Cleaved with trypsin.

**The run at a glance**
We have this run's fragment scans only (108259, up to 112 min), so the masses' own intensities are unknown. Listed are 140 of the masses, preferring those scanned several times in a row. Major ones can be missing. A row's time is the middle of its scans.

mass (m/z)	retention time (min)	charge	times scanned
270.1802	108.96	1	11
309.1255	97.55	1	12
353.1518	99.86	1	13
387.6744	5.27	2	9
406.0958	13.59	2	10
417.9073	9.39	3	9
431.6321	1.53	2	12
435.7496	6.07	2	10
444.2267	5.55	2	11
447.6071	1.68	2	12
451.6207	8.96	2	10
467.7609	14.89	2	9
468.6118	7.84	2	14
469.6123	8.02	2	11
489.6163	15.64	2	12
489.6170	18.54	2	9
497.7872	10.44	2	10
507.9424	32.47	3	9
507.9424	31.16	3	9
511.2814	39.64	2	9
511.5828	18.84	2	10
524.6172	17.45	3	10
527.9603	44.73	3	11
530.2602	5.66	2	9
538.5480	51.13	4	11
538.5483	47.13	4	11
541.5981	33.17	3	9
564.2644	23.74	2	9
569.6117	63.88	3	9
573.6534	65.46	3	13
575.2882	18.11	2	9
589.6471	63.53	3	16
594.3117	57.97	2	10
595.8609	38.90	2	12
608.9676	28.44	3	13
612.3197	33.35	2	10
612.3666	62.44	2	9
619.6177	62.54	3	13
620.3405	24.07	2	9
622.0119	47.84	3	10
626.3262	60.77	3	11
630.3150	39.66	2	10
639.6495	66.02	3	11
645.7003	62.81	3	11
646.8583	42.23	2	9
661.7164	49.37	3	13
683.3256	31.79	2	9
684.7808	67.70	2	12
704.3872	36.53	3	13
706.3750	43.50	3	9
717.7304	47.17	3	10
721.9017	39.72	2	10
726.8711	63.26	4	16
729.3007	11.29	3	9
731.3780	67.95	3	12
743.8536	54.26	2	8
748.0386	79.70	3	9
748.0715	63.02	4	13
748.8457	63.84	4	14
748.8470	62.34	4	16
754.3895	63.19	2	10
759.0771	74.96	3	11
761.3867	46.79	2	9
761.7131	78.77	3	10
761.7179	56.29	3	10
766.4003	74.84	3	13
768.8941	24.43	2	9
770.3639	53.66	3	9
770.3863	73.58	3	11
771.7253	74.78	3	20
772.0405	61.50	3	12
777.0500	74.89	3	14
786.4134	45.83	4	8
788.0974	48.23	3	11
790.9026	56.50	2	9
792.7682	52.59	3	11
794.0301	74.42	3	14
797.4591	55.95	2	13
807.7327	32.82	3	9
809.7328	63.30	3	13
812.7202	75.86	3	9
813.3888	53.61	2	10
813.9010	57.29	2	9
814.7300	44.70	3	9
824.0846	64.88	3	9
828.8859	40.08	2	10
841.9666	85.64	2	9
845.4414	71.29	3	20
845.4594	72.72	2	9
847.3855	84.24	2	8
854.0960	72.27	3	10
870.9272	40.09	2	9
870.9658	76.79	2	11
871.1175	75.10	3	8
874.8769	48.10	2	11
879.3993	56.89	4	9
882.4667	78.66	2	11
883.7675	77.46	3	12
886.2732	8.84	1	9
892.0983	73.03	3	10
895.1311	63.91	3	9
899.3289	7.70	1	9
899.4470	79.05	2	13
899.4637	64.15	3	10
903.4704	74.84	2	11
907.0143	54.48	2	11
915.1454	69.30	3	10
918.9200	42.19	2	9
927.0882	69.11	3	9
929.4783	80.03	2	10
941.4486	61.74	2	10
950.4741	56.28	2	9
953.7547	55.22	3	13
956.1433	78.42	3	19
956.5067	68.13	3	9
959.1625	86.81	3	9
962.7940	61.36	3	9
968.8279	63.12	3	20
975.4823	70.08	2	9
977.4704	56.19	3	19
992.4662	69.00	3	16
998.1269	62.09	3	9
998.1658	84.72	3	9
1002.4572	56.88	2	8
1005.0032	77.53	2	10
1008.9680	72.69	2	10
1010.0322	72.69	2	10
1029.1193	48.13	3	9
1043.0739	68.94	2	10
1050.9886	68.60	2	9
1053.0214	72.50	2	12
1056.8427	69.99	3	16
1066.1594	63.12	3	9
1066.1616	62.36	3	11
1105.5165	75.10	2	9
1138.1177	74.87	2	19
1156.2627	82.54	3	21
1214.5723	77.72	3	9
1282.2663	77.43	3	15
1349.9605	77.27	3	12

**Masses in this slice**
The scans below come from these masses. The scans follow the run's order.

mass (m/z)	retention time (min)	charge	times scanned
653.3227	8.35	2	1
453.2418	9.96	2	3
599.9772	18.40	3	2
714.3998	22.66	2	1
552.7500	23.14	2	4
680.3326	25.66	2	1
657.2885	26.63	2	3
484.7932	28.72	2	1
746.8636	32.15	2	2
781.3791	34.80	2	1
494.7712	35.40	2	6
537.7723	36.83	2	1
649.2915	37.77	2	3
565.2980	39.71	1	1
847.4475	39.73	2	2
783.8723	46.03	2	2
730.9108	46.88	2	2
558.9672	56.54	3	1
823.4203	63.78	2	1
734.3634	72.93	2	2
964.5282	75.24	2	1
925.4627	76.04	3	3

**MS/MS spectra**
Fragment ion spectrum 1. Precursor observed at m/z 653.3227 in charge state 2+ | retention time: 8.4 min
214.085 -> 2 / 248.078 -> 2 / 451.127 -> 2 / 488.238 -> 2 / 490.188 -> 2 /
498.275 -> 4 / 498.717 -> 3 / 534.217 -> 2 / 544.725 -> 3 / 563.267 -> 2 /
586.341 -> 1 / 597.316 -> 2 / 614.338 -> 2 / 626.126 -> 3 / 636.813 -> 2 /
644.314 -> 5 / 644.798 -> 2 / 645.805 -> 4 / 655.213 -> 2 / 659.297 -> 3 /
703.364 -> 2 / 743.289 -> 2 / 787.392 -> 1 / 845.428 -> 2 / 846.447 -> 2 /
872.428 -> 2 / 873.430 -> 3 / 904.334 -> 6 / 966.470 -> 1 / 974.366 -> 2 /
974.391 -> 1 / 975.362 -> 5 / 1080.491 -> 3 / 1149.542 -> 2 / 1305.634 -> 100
Fragment ions:
y5 563.267
y10 1149.542
b5 614.338
b7 872.428
b5-NH3 597.316
p-H2O²⁺ 644.314
Top candidate: RC(cam)IIAEEETGK
Certainty: 75%

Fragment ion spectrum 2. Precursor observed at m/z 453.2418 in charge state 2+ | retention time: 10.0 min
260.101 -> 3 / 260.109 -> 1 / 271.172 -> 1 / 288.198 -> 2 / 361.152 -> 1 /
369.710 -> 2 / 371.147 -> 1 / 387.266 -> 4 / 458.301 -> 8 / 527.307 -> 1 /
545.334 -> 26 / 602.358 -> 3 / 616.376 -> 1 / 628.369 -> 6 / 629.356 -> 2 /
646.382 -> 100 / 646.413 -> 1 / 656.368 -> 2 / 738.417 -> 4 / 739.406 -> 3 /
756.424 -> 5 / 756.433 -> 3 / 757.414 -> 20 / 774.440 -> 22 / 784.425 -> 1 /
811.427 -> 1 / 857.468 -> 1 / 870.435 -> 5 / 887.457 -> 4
Fragment ions:
y2 288.198
y3 387.266
y4 458.301
y5 545.334
y6 646.382
y7 774.440
b2 260.109
b3 361.152
y2-NH3 271.172
y6-H2O 628.369
y6-NH3 629.356
y7-H2O 756.433
y7-NH3 757.414
Top candidate: MQTSAVIR
Certainty: 99%

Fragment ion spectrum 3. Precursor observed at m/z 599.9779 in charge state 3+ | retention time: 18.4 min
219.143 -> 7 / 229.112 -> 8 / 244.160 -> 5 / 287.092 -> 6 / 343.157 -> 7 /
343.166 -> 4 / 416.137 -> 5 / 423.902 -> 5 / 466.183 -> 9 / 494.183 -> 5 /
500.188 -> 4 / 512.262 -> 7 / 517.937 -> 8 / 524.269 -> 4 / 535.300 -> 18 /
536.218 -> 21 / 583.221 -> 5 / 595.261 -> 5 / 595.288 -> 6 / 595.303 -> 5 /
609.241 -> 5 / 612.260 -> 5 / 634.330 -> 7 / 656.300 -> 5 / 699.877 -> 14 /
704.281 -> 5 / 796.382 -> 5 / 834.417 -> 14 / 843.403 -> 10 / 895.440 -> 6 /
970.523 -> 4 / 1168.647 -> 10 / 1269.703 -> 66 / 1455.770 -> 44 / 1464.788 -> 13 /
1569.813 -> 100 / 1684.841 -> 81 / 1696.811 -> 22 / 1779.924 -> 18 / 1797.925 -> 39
Fragment ions:
y9 970.523
y10²⁺ 535.300
y12 1269.703
y13²⁺ 699.877
y14 1455.770
y15 1569.813
y16 1684.841
b3 343.157
b12²⁺ 634.330
y16-NH3²⁺ 834.417
b6-H2O 612.260
p 1797.925
internal-DNGE 416.137
Top candidate: LDNGETVVVRPSGTEPK
Certainty: 99%

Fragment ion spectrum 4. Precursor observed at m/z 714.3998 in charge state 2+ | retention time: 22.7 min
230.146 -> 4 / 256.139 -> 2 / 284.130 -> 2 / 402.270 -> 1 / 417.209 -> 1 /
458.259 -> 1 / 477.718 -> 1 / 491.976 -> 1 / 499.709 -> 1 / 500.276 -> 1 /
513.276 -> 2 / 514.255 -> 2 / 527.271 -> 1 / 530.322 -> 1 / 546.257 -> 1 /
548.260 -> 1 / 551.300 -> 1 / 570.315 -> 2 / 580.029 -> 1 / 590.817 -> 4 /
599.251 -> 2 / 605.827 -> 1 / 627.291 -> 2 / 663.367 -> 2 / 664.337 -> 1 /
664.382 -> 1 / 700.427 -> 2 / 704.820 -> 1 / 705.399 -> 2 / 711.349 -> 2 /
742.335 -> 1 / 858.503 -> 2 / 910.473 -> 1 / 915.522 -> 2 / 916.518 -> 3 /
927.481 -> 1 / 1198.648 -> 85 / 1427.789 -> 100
Fragment ions:
y4 402.270
y7 700.427
y9 858.503
y10 915.522
y10²⁺ 458.259
y11²⁺ 551.300
y12 1198.648
b2 230.146
b4 513.276
b5 570.315
b9 927.481
b12²⁺ 605.827
y12-H2O²⁺ 590.817
b7-NH3 711.349
p-H2O²⁺ 705.399
p 1427.789
Top candidate: TKPWGTGQAVLAAK
Certainty: 99%

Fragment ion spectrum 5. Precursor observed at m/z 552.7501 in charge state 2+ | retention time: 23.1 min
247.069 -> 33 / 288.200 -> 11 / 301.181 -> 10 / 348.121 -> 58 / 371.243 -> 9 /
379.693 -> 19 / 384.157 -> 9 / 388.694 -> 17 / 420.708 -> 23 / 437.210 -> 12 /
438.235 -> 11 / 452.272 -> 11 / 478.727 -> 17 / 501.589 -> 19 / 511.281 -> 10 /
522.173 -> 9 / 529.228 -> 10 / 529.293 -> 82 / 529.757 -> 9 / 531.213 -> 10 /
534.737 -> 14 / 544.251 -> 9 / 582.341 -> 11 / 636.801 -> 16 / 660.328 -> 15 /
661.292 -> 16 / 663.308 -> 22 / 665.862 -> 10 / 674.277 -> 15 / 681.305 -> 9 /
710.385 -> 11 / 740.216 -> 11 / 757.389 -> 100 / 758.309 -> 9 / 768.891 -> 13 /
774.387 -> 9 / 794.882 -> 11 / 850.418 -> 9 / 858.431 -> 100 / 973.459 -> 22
Fragment ions:
y5 529.293
y6 660.328
y7 757.389
y8 858.431
y9 973.459
b2 247.069
b3 348.121
y5-H2O 511.281
y8-H2O²⁺ 420.708
y9-NH3²⁺ 478.727
Top candidate: MDTPMPEGVK
Certainty: 99%

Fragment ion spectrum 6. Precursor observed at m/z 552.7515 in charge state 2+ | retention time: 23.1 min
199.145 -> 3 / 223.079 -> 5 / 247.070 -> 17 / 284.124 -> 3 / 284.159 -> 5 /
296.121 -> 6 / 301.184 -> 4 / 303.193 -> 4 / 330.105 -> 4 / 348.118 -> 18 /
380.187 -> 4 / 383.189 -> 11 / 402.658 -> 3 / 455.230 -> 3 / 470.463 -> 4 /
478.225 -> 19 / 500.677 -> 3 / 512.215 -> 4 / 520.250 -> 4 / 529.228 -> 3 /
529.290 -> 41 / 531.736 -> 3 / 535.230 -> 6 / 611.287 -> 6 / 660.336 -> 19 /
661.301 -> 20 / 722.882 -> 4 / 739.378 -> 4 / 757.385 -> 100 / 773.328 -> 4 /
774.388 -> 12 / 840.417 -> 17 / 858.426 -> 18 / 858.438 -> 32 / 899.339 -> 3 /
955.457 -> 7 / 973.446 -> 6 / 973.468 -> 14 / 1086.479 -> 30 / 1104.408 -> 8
Same precursor as scan 5 and at about the same time. Shared peaks include scan 5's b2, b3, y5, y6, y7, y8 and y9.
Fragment ions:
y5 529.290
y6 660.336
y7 757.385
y8 858.438
y9 973.468
b2 247.070
b3 348.118
y7-H2O 739.378
y8-H2O 840.417
y9-H2O 955.457
y9-H2O²⁺ 478.225
b3-H2O 330.105
internal-PEG 284.124
internal-PEGV 383.189
internal-PMPEG 512.215
Top candidate: MDTPMPEGVK
Certainty: 99%

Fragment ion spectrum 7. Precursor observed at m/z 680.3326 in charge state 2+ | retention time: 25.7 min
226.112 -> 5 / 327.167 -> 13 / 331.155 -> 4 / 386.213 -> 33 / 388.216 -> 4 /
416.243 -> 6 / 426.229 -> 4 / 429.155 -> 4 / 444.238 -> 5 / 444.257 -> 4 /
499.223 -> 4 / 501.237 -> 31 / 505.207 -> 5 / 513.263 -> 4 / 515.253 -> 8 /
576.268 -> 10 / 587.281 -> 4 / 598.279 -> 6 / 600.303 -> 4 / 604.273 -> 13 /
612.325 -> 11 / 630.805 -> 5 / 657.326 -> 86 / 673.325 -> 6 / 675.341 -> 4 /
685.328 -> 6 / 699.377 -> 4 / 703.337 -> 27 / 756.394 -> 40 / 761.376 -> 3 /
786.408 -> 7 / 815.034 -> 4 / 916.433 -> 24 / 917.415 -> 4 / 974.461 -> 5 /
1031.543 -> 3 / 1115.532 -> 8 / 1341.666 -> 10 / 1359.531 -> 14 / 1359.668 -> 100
Fragment ions:
y3 386.213
y4 501.237
y5 600.303
y6 657.326
y7 756.394
y8 916.433
y9²⁺ 515.253
y11²⁺ 587.281
y12²⁺ 630.805
b4 331.155
b5 444.238
b6 604.273
b7 703.337
b10 974.461
b3-H2O 226.112
b5-H2O 426.229
b7-H2O 685.328
a7 675.341
Top candidate: VSGSLC(cam)VGVDPNR
Certainty: 99%

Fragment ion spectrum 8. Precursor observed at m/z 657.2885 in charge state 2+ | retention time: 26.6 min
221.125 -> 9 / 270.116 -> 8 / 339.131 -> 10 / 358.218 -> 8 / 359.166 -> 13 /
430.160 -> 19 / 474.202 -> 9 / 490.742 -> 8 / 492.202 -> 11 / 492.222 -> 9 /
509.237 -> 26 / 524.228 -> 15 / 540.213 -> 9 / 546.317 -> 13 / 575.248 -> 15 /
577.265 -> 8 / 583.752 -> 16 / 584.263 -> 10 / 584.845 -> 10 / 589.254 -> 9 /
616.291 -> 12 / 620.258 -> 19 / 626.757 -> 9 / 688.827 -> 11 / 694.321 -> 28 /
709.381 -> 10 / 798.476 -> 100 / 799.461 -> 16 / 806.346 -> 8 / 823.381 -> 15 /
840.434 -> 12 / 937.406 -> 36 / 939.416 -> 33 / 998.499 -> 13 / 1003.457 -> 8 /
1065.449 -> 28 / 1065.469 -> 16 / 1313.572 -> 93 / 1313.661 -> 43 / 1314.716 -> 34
Fragment ions:
y5 694.321
y7 937.406
y8 1065.469
y9²⁺ 583.752
b4 492.202
b5 620.258
b6 806.346
y8-H2O²⁺ 524.228
y9-NH3²⁺ 575.248
b3-H2O 359.166
b4-H2O 474.202
a2 221.125
p 1313.572
Top candidate: FTQDQWDM(ox)VK
Certainty: 99%

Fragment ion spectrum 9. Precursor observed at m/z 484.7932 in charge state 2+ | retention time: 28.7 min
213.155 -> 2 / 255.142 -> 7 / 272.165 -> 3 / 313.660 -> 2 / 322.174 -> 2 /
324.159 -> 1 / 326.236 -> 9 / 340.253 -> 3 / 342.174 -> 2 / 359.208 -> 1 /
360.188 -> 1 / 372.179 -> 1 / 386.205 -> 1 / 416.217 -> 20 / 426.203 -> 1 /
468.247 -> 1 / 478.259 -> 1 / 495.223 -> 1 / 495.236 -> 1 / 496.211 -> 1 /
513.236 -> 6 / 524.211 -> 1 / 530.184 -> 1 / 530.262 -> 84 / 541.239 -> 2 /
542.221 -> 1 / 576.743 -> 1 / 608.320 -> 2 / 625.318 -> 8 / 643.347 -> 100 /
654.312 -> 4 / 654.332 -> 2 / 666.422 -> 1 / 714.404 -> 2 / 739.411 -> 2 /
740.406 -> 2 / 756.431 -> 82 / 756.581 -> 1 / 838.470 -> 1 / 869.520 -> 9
Fragment ions:
y2 272.165
y3 359.208
y4 416.217
y5 530.262
y6 643.347
y6²⁺ 322.174
y7 756.431
y8 869.520
b2 213.155
b3 326.236
y2-NH3 255.142
y3-NH3 342.174
y5-NH3 513.236
y6-NH3²⁺ 313.660
y7-NH3 739.411
Top candidate: VLLLNGSPR
Certainty: 99%

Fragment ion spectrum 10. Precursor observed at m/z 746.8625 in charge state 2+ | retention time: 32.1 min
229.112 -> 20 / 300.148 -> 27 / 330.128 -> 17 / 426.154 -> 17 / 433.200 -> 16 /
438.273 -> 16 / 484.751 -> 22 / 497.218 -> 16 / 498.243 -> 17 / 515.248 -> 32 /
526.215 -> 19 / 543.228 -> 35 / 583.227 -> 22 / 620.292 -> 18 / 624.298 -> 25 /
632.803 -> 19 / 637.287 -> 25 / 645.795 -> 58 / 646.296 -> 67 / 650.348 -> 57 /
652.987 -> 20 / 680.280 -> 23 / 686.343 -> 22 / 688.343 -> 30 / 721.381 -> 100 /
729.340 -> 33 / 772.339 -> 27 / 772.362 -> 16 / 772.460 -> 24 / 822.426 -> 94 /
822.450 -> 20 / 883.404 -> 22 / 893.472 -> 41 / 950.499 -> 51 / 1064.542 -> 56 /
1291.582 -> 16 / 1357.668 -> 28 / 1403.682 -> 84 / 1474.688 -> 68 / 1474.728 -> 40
Fragment ions:
y6 650.348
y7 721.381
y8 822.426
y9 893.472
y10 950.499
y11 1064.542
y13²⁺ 632.803
b3 300.148
b5 543.228
b8 772.339
b13²⁺ 645.795
b14 1403.682
y13-NH3²⁺ 624.298
b5-NH3 526.215
b6-NH3 583.227
b13-NH3²⁺ 637.287
internal-EAE 330.128
b13²⁺ iso1 646.296
Top candidate: VEAENGATAGKFDLA
Certainty: 99%

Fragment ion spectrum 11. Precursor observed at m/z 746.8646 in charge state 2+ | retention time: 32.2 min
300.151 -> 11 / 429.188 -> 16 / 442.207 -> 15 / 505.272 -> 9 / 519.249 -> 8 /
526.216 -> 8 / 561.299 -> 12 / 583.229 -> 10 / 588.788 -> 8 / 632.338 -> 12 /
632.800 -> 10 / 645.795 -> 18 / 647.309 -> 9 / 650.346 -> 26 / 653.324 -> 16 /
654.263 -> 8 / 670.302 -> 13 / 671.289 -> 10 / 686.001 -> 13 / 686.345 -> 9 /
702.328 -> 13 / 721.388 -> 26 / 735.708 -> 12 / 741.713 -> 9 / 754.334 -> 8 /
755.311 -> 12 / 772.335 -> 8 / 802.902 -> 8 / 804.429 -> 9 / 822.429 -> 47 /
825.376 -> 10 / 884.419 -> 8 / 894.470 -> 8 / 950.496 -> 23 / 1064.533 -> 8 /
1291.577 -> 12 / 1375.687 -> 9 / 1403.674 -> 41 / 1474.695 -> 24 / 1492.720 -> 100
The same precursor as scan 10 and at about the same time. Shared peaks include that scan's b13²⁺, b14, y6, y7, y8, y10, y11 and y13²⁺.
Fragment ions:
y6 650.346
y7 721.388
y8 822.429
y10 950.496
y11 1064.533
y13²⁺ 632.800
b3 300.151
b4 429.188
b7 671.289
b8 772.335
b13²⁺ 645.795
b14 1403.674
b14²⁺ 702.328
y6-H2O 632.338
y8-H2O 804.429
y12-NH3²⁺ 588.788
b5-NH3 526.216
b6-NH3 583.229
b7-NH3 654.263
b8-H2O 754.334
b8-NH3 755.311
b9-H2O 825.376
p 1492.720
Top candidate: VEAENGATAGKFDLA
Certainty: 99%

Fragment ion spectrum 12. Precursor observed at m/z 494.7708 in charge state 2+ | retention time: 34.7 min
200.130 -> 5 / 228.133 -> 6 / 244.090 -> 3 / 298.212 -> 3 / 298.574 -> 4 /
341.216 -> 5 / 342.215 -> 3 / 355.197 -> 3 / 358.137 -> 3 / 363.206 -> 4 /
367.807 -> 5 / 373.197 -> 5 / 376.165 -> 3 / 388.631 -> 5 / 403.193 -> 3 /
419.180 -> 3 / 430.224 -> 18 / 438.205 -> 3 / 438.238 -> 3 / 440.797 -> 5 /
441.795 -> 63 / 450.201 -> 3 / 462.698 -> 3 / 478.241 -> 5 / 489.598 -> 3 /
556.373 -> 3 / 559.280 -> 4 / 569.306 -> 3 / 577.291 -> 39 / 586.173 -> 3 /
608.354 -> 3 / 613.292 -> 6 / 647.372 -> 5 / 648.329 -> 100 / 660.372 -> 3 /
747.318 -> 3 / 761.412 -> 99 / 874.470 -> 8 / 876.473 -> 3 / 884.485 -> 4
Fragment ions:
y4 430.224
y5 577.291
y6 648.329
y7 761.412
b2 228.133
b3 341.216
y3-H2O 355.197
y5-H2O 559.280
internal-IIA 298.212
Top candidate: NIIAFGPEK
Certainty: 95%

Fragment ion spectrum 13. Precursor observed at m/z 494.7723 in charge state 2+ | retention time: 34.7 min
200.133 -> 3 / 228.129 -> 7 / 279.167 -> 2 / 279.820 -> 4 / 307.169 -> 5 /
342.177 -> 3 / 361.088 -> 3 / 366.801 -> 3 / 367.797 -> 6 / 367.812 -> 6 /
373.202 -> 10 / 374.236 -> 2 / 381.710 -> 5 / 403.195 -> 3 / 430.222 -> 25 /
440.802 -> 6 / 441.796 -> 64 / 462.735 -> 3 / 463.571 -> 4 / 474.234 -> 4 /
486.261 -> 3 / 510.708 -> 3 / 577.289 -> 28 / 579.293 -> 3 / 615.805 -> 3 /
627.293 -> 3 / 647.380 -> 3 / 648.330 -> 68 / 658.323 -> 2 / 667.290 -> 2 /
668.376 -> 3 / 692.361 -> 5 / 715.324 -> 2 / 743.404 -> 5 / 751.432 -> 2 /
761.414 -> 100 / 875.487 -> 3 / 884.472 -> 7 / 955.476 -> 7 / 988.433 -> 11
The same precursor as scan 12 and at about the same time. Shared peaks include scan 12's b2, y4, y5, y6 and y7.
Fragment ions:
y3 373.202
y4 430.222
y5 577.289
y6 648.330
y7 761.414
b2 228.129
y7-H2O 743.404
a2 200.133
p-NH3²⁺ 486.261
Top candidate: NIIAFGPEK
Certainty: 99%

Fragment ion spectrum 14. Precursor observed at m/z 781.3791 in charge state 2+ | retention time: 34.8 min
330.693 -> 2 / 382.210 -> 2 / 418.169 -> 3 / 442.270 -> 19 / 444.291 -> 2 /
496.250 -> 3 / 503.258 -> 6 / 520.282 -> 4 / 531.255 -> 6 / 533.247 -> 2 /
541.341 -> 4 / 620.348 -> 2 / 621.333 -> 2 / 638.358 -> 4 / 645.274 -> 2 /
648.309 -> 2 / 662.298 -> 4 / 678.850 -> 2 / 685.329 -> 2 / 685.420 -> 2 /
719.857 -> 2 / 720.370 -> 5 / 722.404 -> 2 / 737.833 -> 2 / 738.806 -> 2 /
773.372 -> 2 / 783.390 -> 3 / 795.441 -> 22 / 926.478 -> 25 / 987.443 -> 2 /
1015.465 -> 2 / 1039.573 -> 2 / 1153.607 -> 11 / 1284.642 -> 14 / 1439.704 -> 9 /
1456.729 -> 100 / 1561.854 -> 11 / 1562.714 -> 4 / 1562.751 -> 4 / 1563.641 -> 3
Fragment ions: no assignments
Top candidate: unknown

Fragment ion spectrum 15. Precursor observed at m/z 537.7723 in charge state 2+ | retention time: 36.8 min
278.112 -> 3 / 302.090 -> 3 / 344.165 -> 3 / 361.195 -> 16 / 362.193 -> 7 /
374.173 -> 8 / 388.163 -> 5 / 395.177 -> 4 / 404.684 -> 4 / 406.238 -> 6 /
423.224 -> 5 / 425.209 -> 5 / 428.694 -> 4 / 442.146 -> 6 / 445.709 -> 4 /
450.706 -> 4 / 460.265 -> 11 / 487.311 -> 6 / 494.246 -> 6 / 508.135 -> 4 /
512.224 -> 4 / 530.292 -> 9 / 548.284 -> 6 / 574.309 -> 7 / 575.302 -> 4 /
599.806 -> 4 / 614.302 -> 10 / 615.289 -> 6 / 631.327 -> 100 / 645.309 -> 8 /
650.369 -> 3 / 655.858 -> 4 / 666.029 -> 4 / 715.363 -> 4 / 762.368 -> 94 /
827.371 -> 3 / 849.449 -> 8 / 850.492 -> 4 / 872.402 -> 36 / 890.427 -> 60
Fragment ions:
y2 361.195
y3 460.265
y4 574.309
y5 631.327
y6 762.368
y7 890.427
b6 615.289
y5-NH3 614.302
Top candidate: ALQMGNVWR
Certainty: 99%

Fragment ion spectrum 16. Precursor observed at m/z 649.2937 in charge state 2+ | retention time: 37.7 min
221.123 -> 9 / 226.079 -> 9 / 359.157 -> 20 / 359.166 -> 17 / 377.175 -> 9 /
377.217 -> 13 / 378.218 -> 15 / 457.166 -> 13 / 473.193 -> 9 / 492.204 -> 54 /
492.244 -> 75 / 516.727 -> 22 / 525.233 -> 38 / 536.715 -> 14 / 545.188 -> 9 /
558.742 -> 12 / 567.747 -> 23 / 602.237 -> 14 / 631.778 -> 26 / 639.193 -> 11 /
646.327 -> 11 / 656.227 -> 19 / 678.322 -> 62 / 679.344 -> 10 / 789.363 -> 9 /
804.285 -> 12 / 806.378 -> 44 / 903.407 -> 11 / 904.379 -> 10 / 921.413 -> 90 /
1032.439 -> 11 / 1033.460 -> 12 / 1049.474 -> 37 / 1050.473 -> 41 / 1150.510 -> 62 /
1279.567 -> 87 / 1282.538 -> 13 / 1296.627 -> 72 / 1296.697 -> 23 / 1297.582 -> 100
Against scan 8, the neutral mass is about 15.99 Da lighter. The peaks in common include scan 8's b4. Shifted by that mass: scan 8's y5 to 678.322, y7 to 921.413, y8 to 1049.474.
Fragment ions:
y3 377.217
y4 492.244
y5 678.322
y6 806.378
y7 921.413
y8 1049.474
y8²⁺ 525.233
y9 1150.510
b3 377.175
b4 492.204
y6-NH3 789.363
y7-NH3 904.379
y8-NH3 1032.439
y8-NH3²⁺ 516.727
b3-H2O 359.166
a2 221.123
p 1297.582
internal-TQDQ 473.193
y8 iso1 1050.473
Top candidate: FTQDQWDMVK
Certainty: 99%

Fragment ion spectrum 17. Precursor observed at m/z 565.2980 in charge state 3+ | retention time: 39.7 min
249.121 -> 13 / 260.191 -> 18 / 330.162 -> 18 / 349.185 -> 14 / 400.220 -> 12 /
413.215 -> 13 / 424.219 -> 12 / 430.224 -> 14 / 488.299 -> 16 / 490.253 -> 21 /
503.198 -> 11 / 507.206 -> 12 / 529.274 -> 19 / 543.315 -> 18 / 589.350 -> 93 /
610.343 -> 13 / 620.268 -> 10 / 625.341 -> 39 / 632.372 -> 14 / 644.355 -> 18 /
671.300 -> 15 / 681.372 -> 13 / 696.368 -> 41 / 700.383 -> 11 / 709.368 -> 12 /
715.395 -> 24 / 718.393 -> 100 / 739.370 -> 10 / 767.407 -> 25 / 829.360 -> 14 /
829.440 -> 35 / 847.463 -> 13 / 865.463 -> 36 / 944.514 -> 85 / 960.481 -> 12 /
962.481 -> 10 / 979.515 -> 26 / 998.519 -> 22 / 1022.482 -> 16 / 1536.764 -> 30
Fragment ions:
y2 260.191
y4 488.299
y5 589.350
y6 718.393
y7 865.463
y8 979.515
y8²⁺ 490.253
b5 543.315
b6 644.355
b7 715.395
b8 829.440
y6-H2O 700.383
y7-H2O 847.463
y8-NH3 962.481
y13-NH3²⁺ 739.370
internal-TEV 330.162
internal-FETE 507.206
Top candidate: AKEITTANFETEVLK
Certainty: 99%

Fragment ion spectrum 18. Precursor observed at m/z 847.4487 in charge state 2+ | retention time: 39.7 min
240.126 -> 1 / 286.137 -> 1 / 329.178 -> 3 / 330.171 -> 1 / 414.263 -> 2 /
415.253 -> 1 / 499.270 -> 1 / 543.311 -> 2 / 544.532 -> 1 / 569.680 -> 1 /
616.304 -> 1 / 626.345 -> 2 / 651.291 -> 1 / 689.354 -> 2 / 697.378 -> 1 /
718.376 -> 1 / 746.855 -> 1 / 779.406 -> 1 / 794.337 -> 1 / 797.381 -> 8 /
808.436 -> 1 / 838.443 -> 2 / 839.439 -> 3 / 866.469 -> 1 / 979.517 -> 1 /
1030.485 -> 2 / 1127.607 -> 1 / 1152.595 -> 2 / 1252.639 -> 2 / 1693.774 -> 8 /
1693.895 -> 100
Fragment ions:
y8 979.517
y11 1252.639
b3 329.178
b5 543.311
b6-H2O 626.345
b7-H2O 697.378
p-H2O²⁺ 838.443
p 1693.895
Top candidate: AKEITTANFETEVLK
Certainty: 90%

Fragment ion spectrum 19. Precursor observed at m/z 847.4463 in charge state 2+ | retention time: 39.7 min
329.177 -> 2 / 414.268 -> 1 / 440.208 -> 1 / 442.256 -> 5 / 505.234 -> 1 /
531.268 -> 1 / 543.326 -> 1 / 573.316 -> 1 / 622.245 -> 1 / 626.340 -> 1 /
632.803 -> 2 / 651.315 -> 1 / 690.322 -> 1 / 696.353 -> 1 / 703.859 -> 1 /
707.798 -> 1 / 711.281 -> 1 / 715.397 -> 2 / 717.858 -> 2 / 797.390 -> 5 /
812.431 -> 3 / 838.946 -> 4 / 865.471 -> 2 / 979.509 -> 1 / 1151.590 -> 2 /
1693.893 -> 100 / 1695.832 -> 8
Same neutral mass as scan 17, at another charge and at about the same time. Shared peaks include scan 17's b7, y7 and y8.
Fragment ions:
y7 865.471
y8 979.509
y10 1151.590
b3 329.177
b7 715.397
b13²⁺ 717.858
p-NH3²⁺ 838.946
p 1693.893
Top candidate: AKEITTANFETEVLK
Certainty: 90%

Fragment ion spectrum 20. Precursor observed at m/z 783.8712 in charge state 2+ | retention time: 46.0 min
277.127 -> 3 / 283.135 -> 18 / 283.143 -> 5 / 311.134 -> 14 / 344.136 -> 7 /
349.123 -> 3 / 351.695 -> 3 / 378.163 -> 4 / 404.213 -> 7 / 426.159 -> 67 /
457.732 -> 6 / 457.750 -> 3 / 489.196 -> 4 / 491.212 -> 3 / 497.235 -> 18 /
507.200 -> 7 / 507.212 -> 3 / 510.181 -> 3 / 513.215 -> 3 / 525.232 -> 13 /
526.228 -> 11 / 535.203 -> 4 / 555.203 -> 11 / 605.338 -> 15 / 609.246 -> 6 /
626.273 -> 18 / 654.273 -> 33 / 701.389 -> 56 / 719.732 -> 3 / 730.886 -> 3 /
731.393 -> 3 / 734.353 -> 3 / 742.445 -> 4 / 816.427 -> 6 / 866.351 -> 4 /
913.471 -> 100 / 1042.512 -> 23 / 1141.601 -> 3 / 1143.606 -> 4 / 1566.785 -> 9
Fragment ions:
y7 701.389
y8 816.427
y9 913.471
y10 1042.512
b2 311.134
b3 426.159
b4 525.232
b5 654.273
b7 866.351
a2 283.143
a4 497.235
internal-YDV 378.163
Top candidate: FYDVEPDPSLASAR
Certainty: 90%

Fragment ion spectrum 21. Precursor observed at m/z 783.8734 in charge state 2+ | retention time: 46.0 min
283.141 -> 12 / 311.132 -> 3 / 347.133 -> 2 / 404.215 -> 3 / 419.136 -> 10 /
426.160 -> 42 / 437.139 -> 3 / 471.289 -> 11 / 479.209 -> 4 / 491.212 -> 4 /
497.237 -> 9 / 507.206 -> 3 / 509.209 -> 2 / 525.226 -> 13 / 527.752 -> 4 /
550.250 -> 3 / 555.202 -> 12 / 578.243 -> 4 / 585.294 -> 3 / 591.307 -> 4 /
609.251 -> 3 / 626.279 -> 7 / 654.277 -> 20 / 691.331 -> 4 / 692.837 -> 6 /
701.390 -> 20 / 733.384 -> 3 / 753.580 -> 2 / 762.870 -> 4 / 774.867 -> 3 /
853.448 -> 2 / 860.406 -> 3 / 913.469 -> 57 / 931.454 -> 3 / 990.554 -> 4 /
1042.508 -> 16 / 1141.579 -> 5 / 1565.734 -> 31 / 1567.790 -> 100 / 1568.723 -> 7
Same precursor as scan 20 and at about the same time. Recurring here: scan 20's b3, b4, b5, y7, y9 and y10.
Fragment ions:
y7 701.390
y9 913.469
y10 1042.508
y11 1141.579
b3 426.160
b4 525.226
b5 654.277
a2 283.141
a4 497.237
a5 626.279
p-H2O²⁺ 774.867
internal-YDVE 507.206
Top candidate: FYDVEPDPSLASAR
Certainty: 85%

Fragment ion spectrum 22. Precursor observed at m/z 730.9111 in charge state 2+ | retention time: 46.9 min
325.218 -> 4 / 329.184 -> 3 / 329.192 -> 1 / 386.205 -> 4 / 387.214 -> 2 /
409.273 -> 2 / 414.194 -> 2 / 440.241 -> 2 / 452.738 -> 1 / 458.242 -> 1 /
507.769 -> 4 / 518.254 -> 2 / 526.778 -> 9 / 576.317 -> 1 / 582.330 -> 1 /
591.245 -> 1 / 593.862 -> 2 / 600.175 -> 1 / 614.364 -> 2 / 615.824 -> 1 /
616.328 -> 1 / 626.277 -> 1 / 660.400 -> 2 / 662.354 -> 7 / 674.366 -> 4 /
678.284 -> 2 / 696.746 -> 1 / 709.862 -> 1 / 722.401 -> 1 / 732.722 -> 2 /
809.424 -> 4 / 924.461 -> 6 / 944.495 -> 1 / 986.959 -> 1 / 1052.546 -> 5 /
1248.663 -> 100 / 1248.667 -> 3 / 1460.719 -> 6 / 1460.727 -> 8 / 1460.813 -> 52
Fragment ions:
y3 329.192
y6 662.354
y7 809.424
y8 924.461
y9 1052.546
y9²⁺ 526.778
y10²⁺ 576.317
y11 1248.667
y12²⁺ 674.366
y11-H2O²⁺ 615.824
y11-NH3²⁺ 616.328
p-NH3²⁺ 722.401
p 1460.813
Top candidate: LVPVKDFYLGPGR
Certainty: 99%

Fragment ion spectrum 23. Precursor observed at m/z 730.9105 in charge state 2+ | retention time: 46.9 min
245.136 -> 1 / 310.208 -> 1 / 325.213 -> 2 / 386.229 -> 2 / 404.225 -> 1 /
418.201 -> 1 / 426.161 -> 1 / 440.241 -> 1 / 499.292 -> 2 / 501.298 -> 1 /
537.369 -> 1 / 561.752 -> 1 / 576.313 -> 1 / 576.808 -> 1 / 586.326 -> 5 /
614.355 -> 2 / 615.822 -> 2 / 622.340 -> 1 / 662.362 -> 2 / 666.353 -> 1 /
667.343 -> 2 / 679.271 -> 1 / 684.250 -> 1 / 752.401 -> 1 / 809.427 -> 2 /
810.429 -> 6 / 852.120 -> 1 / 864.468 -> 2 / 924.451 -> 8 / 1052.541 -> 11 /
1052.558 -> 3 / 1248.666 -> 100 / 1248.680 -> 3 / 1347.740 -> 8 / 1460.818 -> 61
Same precursor as scan 22 and at about the same time. The peaks in common include scan 22's y6, y7, y8, y9, y10²⁺ and y11.
Fragment ions:
y5 499.292
y6 662.362
y7 809.427
y8 924.451
y9 1052.558
y10²⁺ 576.313
y11 1248.680
y12 1347.740
b3 310.208
b5 537.369
p 1460.818
Top candidate: LVPVKDFYLGPGR
Certainty: 90%

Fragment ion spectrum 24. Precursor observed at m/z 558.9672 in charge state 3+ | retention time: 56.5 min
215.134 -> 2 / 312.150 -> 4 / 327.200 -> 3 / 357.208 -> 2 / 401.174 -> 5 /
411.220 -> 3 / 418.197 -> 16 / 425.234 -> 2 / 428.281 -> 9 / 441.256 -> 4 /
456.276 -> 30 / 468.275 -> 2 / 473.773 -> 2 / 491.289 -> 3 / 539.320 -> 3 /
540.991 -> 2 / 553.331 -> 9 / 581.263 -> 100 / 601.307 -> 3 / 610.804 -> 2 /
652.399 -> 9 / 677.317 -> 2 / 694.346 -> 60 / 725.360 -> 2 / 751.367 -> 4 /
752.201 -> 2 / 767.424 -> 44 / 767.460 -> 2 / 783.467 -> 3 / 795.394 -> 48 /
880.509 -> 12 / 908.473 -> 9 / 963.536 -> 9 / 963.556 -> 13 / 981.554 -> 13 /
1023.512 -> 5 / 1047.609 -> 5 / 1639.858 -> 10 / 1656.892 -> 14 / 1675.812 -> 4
Fragment ions:
y3 418.197
y4 581.263
y5 694.346
y6 795.394
y7 908.473
y8 1023.512
b3 357.208
b4 456.276
b5 553.331
b6 652.399
b7 767.424
b8 880.509
b9 981.554
y3-NH3 401.174
y5-NH3 677.317
y10-H2O²⁺ 601.307
b9-H2O 963.556
a4 428.281
internal-DVPV 411.220
internal-LDVP 425.234
Top candidate: KLDVPVDLTLYNER
Certainty: 99%

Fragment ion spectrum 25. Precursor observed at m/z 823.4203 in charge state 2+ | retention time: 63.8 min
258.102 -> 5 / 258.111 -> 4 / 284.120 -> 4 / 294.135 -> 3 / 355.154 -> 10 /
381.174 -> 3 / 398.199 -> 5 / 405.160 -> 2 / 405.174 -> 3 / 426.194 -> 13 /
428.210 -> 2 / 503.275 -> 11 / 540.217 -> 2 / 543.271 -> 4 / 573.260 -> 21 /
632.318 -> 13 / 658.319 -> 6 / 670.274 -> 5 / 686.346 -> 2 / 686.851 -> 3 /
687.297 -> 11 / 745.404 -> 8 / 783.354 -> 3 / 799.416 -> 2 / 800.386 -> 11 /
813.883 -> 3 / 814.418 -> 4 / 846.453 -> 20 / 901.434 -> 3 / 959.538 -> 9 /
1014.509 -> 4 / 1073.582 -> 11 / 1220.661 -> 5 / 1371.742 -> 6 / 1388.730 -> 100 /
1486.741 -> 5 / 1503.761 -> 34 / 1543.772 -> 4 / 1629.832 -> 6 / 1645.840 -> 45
Fragment ions:
y4 503.275
y5 632.318
y6 745.404
y7 846.453
y8 959.538
y9 1073.582
y10 1220.661
y12 1388.730
y13 1503.761
b3 258.111
b4 355.154
b5 426.194
b6 573.260
b7 687.297
b8 800.386
b9 901.434
b10 1014.509
y12-NH3²⁺ 686.346
y13-NH3 1486.741
b7-NH3 670.274
b8-NH3 783.354
a5 398.199
p-H2O²⁺ 814.418
p 1645.840
internal-ADP 284.120
y12-NH3²⁺ iso1 686.851
Top candidate: AADPAFNLTLEDLQK
Certainty: 99%

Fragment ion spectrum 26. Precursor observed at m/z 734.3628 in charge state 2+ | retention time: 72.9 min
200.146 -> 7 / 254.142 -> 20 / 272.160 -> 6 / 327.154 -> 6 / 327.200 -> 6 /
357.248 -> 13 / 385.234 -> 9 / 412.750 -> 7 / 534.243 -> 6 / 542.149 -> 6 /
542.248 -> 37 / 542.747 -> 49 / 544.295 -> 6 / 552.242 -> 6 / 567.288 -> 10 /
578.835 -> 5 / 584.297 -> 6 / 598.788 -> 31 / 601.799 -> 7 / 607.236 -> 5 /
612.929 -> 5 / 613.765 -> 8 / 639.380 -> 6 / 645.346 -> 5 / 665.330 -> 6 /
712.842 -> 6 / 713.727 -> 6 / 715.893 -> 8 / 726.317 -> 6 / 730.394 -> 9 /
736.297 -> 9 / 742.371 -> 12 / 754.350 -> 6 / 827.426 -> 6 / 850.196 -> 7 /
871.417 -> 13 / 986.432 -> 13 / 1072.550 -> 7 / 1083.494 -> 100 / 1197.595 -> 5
Fragment ions: no assignments
Top candidate: no confident match

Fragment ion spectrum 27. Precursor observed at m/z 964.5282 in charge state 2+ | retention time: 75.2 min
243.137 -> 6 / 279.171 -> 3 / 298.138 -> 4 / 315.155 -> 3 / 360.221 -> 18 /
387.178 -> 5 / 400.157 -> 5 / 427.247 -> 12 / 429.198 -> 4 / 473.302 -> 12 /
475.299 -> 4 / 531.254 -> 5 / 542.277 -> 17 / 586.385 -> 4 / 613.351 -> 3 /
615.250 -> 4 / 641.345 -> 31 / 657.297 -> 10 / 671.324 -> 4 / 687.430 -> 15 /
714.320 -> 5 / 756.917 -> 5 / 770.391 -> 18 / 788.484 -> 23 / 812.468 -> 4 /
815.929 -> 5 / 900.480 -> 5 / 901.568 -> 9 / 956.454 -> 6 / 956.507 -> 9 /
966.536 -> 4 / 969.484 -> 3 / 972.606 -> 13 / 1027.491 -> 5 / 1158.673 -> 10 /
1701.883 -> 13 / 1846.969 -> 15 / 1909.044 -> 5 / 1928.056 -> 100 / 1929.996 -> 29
Fragment ions:
y3 360.221
y4 473.302
y5 586.385
y6 687.430
y7 788.484
y8 901.568
y9 972.606
y11 1158.673
y15²⁺ 815.929
y16 1701.883
b4 427.247
b5 542.277
b6 641.345
b7 770.391
b9 956.454
b10 1027.491
a6 613.351
p 1928.056
internal-IAED 429.198
Top candidate: IIAEDVEGEALTTLIVNK
Certainty: 99%

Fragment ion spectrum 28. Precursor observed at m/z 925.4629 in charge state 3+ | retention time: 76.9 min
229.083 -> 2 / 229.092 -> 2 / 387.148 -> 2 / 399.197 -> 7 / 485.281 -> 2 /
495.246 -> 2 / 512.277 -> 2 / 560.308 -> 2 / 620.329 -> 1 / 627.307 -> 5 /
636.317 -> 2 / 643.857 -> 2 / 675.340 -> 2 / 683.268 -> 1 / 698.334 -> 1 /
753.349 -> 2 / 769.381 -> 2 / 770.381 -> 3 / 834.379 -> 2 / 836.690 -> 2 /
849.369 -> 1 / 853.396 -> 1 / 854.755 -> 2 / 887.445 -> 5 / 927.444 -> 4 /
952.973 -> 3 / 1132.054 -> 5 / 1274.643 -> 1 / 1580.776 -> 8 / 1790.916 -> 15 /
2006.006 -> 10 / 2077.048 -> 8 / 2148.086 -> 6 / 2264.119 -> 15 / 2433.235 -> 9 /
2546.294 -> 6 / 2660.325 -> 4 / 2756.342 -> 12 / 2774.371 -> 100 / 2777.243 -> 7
Fragment ions:
y5 560.308
y6 675.340
y13 1580.776
y15 1790.916
y16²⁺ 952.973
y17 2006.006
y18 2077.048
y19 2148.086
y20²⁺ 1132.054
y22 2433.235
y23 2546.294
y24 2660.325
b2 229.092
b4 399.197
b5 512.277
b6 627.307
b7 698.334
b8 769.381
y15-NH3²⁺ 887.445
b5-NH3 495.246
b9-NH3 853.396
b13-NH3 1274.643
p 2774.371
Top candidate: NNLGIDAATNPIPTFQEFRDAVTNR
Certainty: 99%

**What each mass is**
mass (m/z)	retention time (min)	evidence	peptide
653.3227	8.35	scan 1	RC(cam)IIAEEETGK (uncertain)
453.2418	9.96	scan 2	MQTSAVIR
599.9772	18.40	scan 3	LDNGETVVVRPSGTEPK
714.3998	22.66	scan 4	TKPWGTGQAVLAAK
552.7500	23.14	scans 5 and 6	MDTPMPEGVK
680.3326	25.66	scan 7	VSGSLC(cam)VGVDPNR
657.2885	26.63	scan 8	FTQDQWDM(ox)VK
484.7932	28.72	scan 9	VLLLNGSPR
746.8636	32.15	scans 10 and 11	VEAENGATAGKFDLA
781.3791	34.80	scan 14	no label
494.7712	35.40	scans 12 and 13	NIIAFGPEK
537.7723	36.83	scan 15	ALQMGNVWR
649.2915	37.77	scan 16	FTQDQWDMVK
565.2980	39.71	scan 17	AKEITTANFETEVLK
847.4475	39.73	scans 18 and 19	AKEITTANFETEVLK
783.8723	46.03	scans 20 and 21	FYDVEPDPSLASAR
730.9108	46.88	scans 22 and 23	LVPVKDFYLGPGR
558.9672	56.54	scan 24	KLDVPVDLTLYNER
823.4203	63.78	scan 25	AADPAFNLTLEDLQK
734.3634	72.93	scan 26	no label
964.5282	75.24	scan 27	IIAEDVEGEALTTLIVNK
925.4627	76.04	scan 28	NNLGIDAATNPIPTFQEFRDAVTNR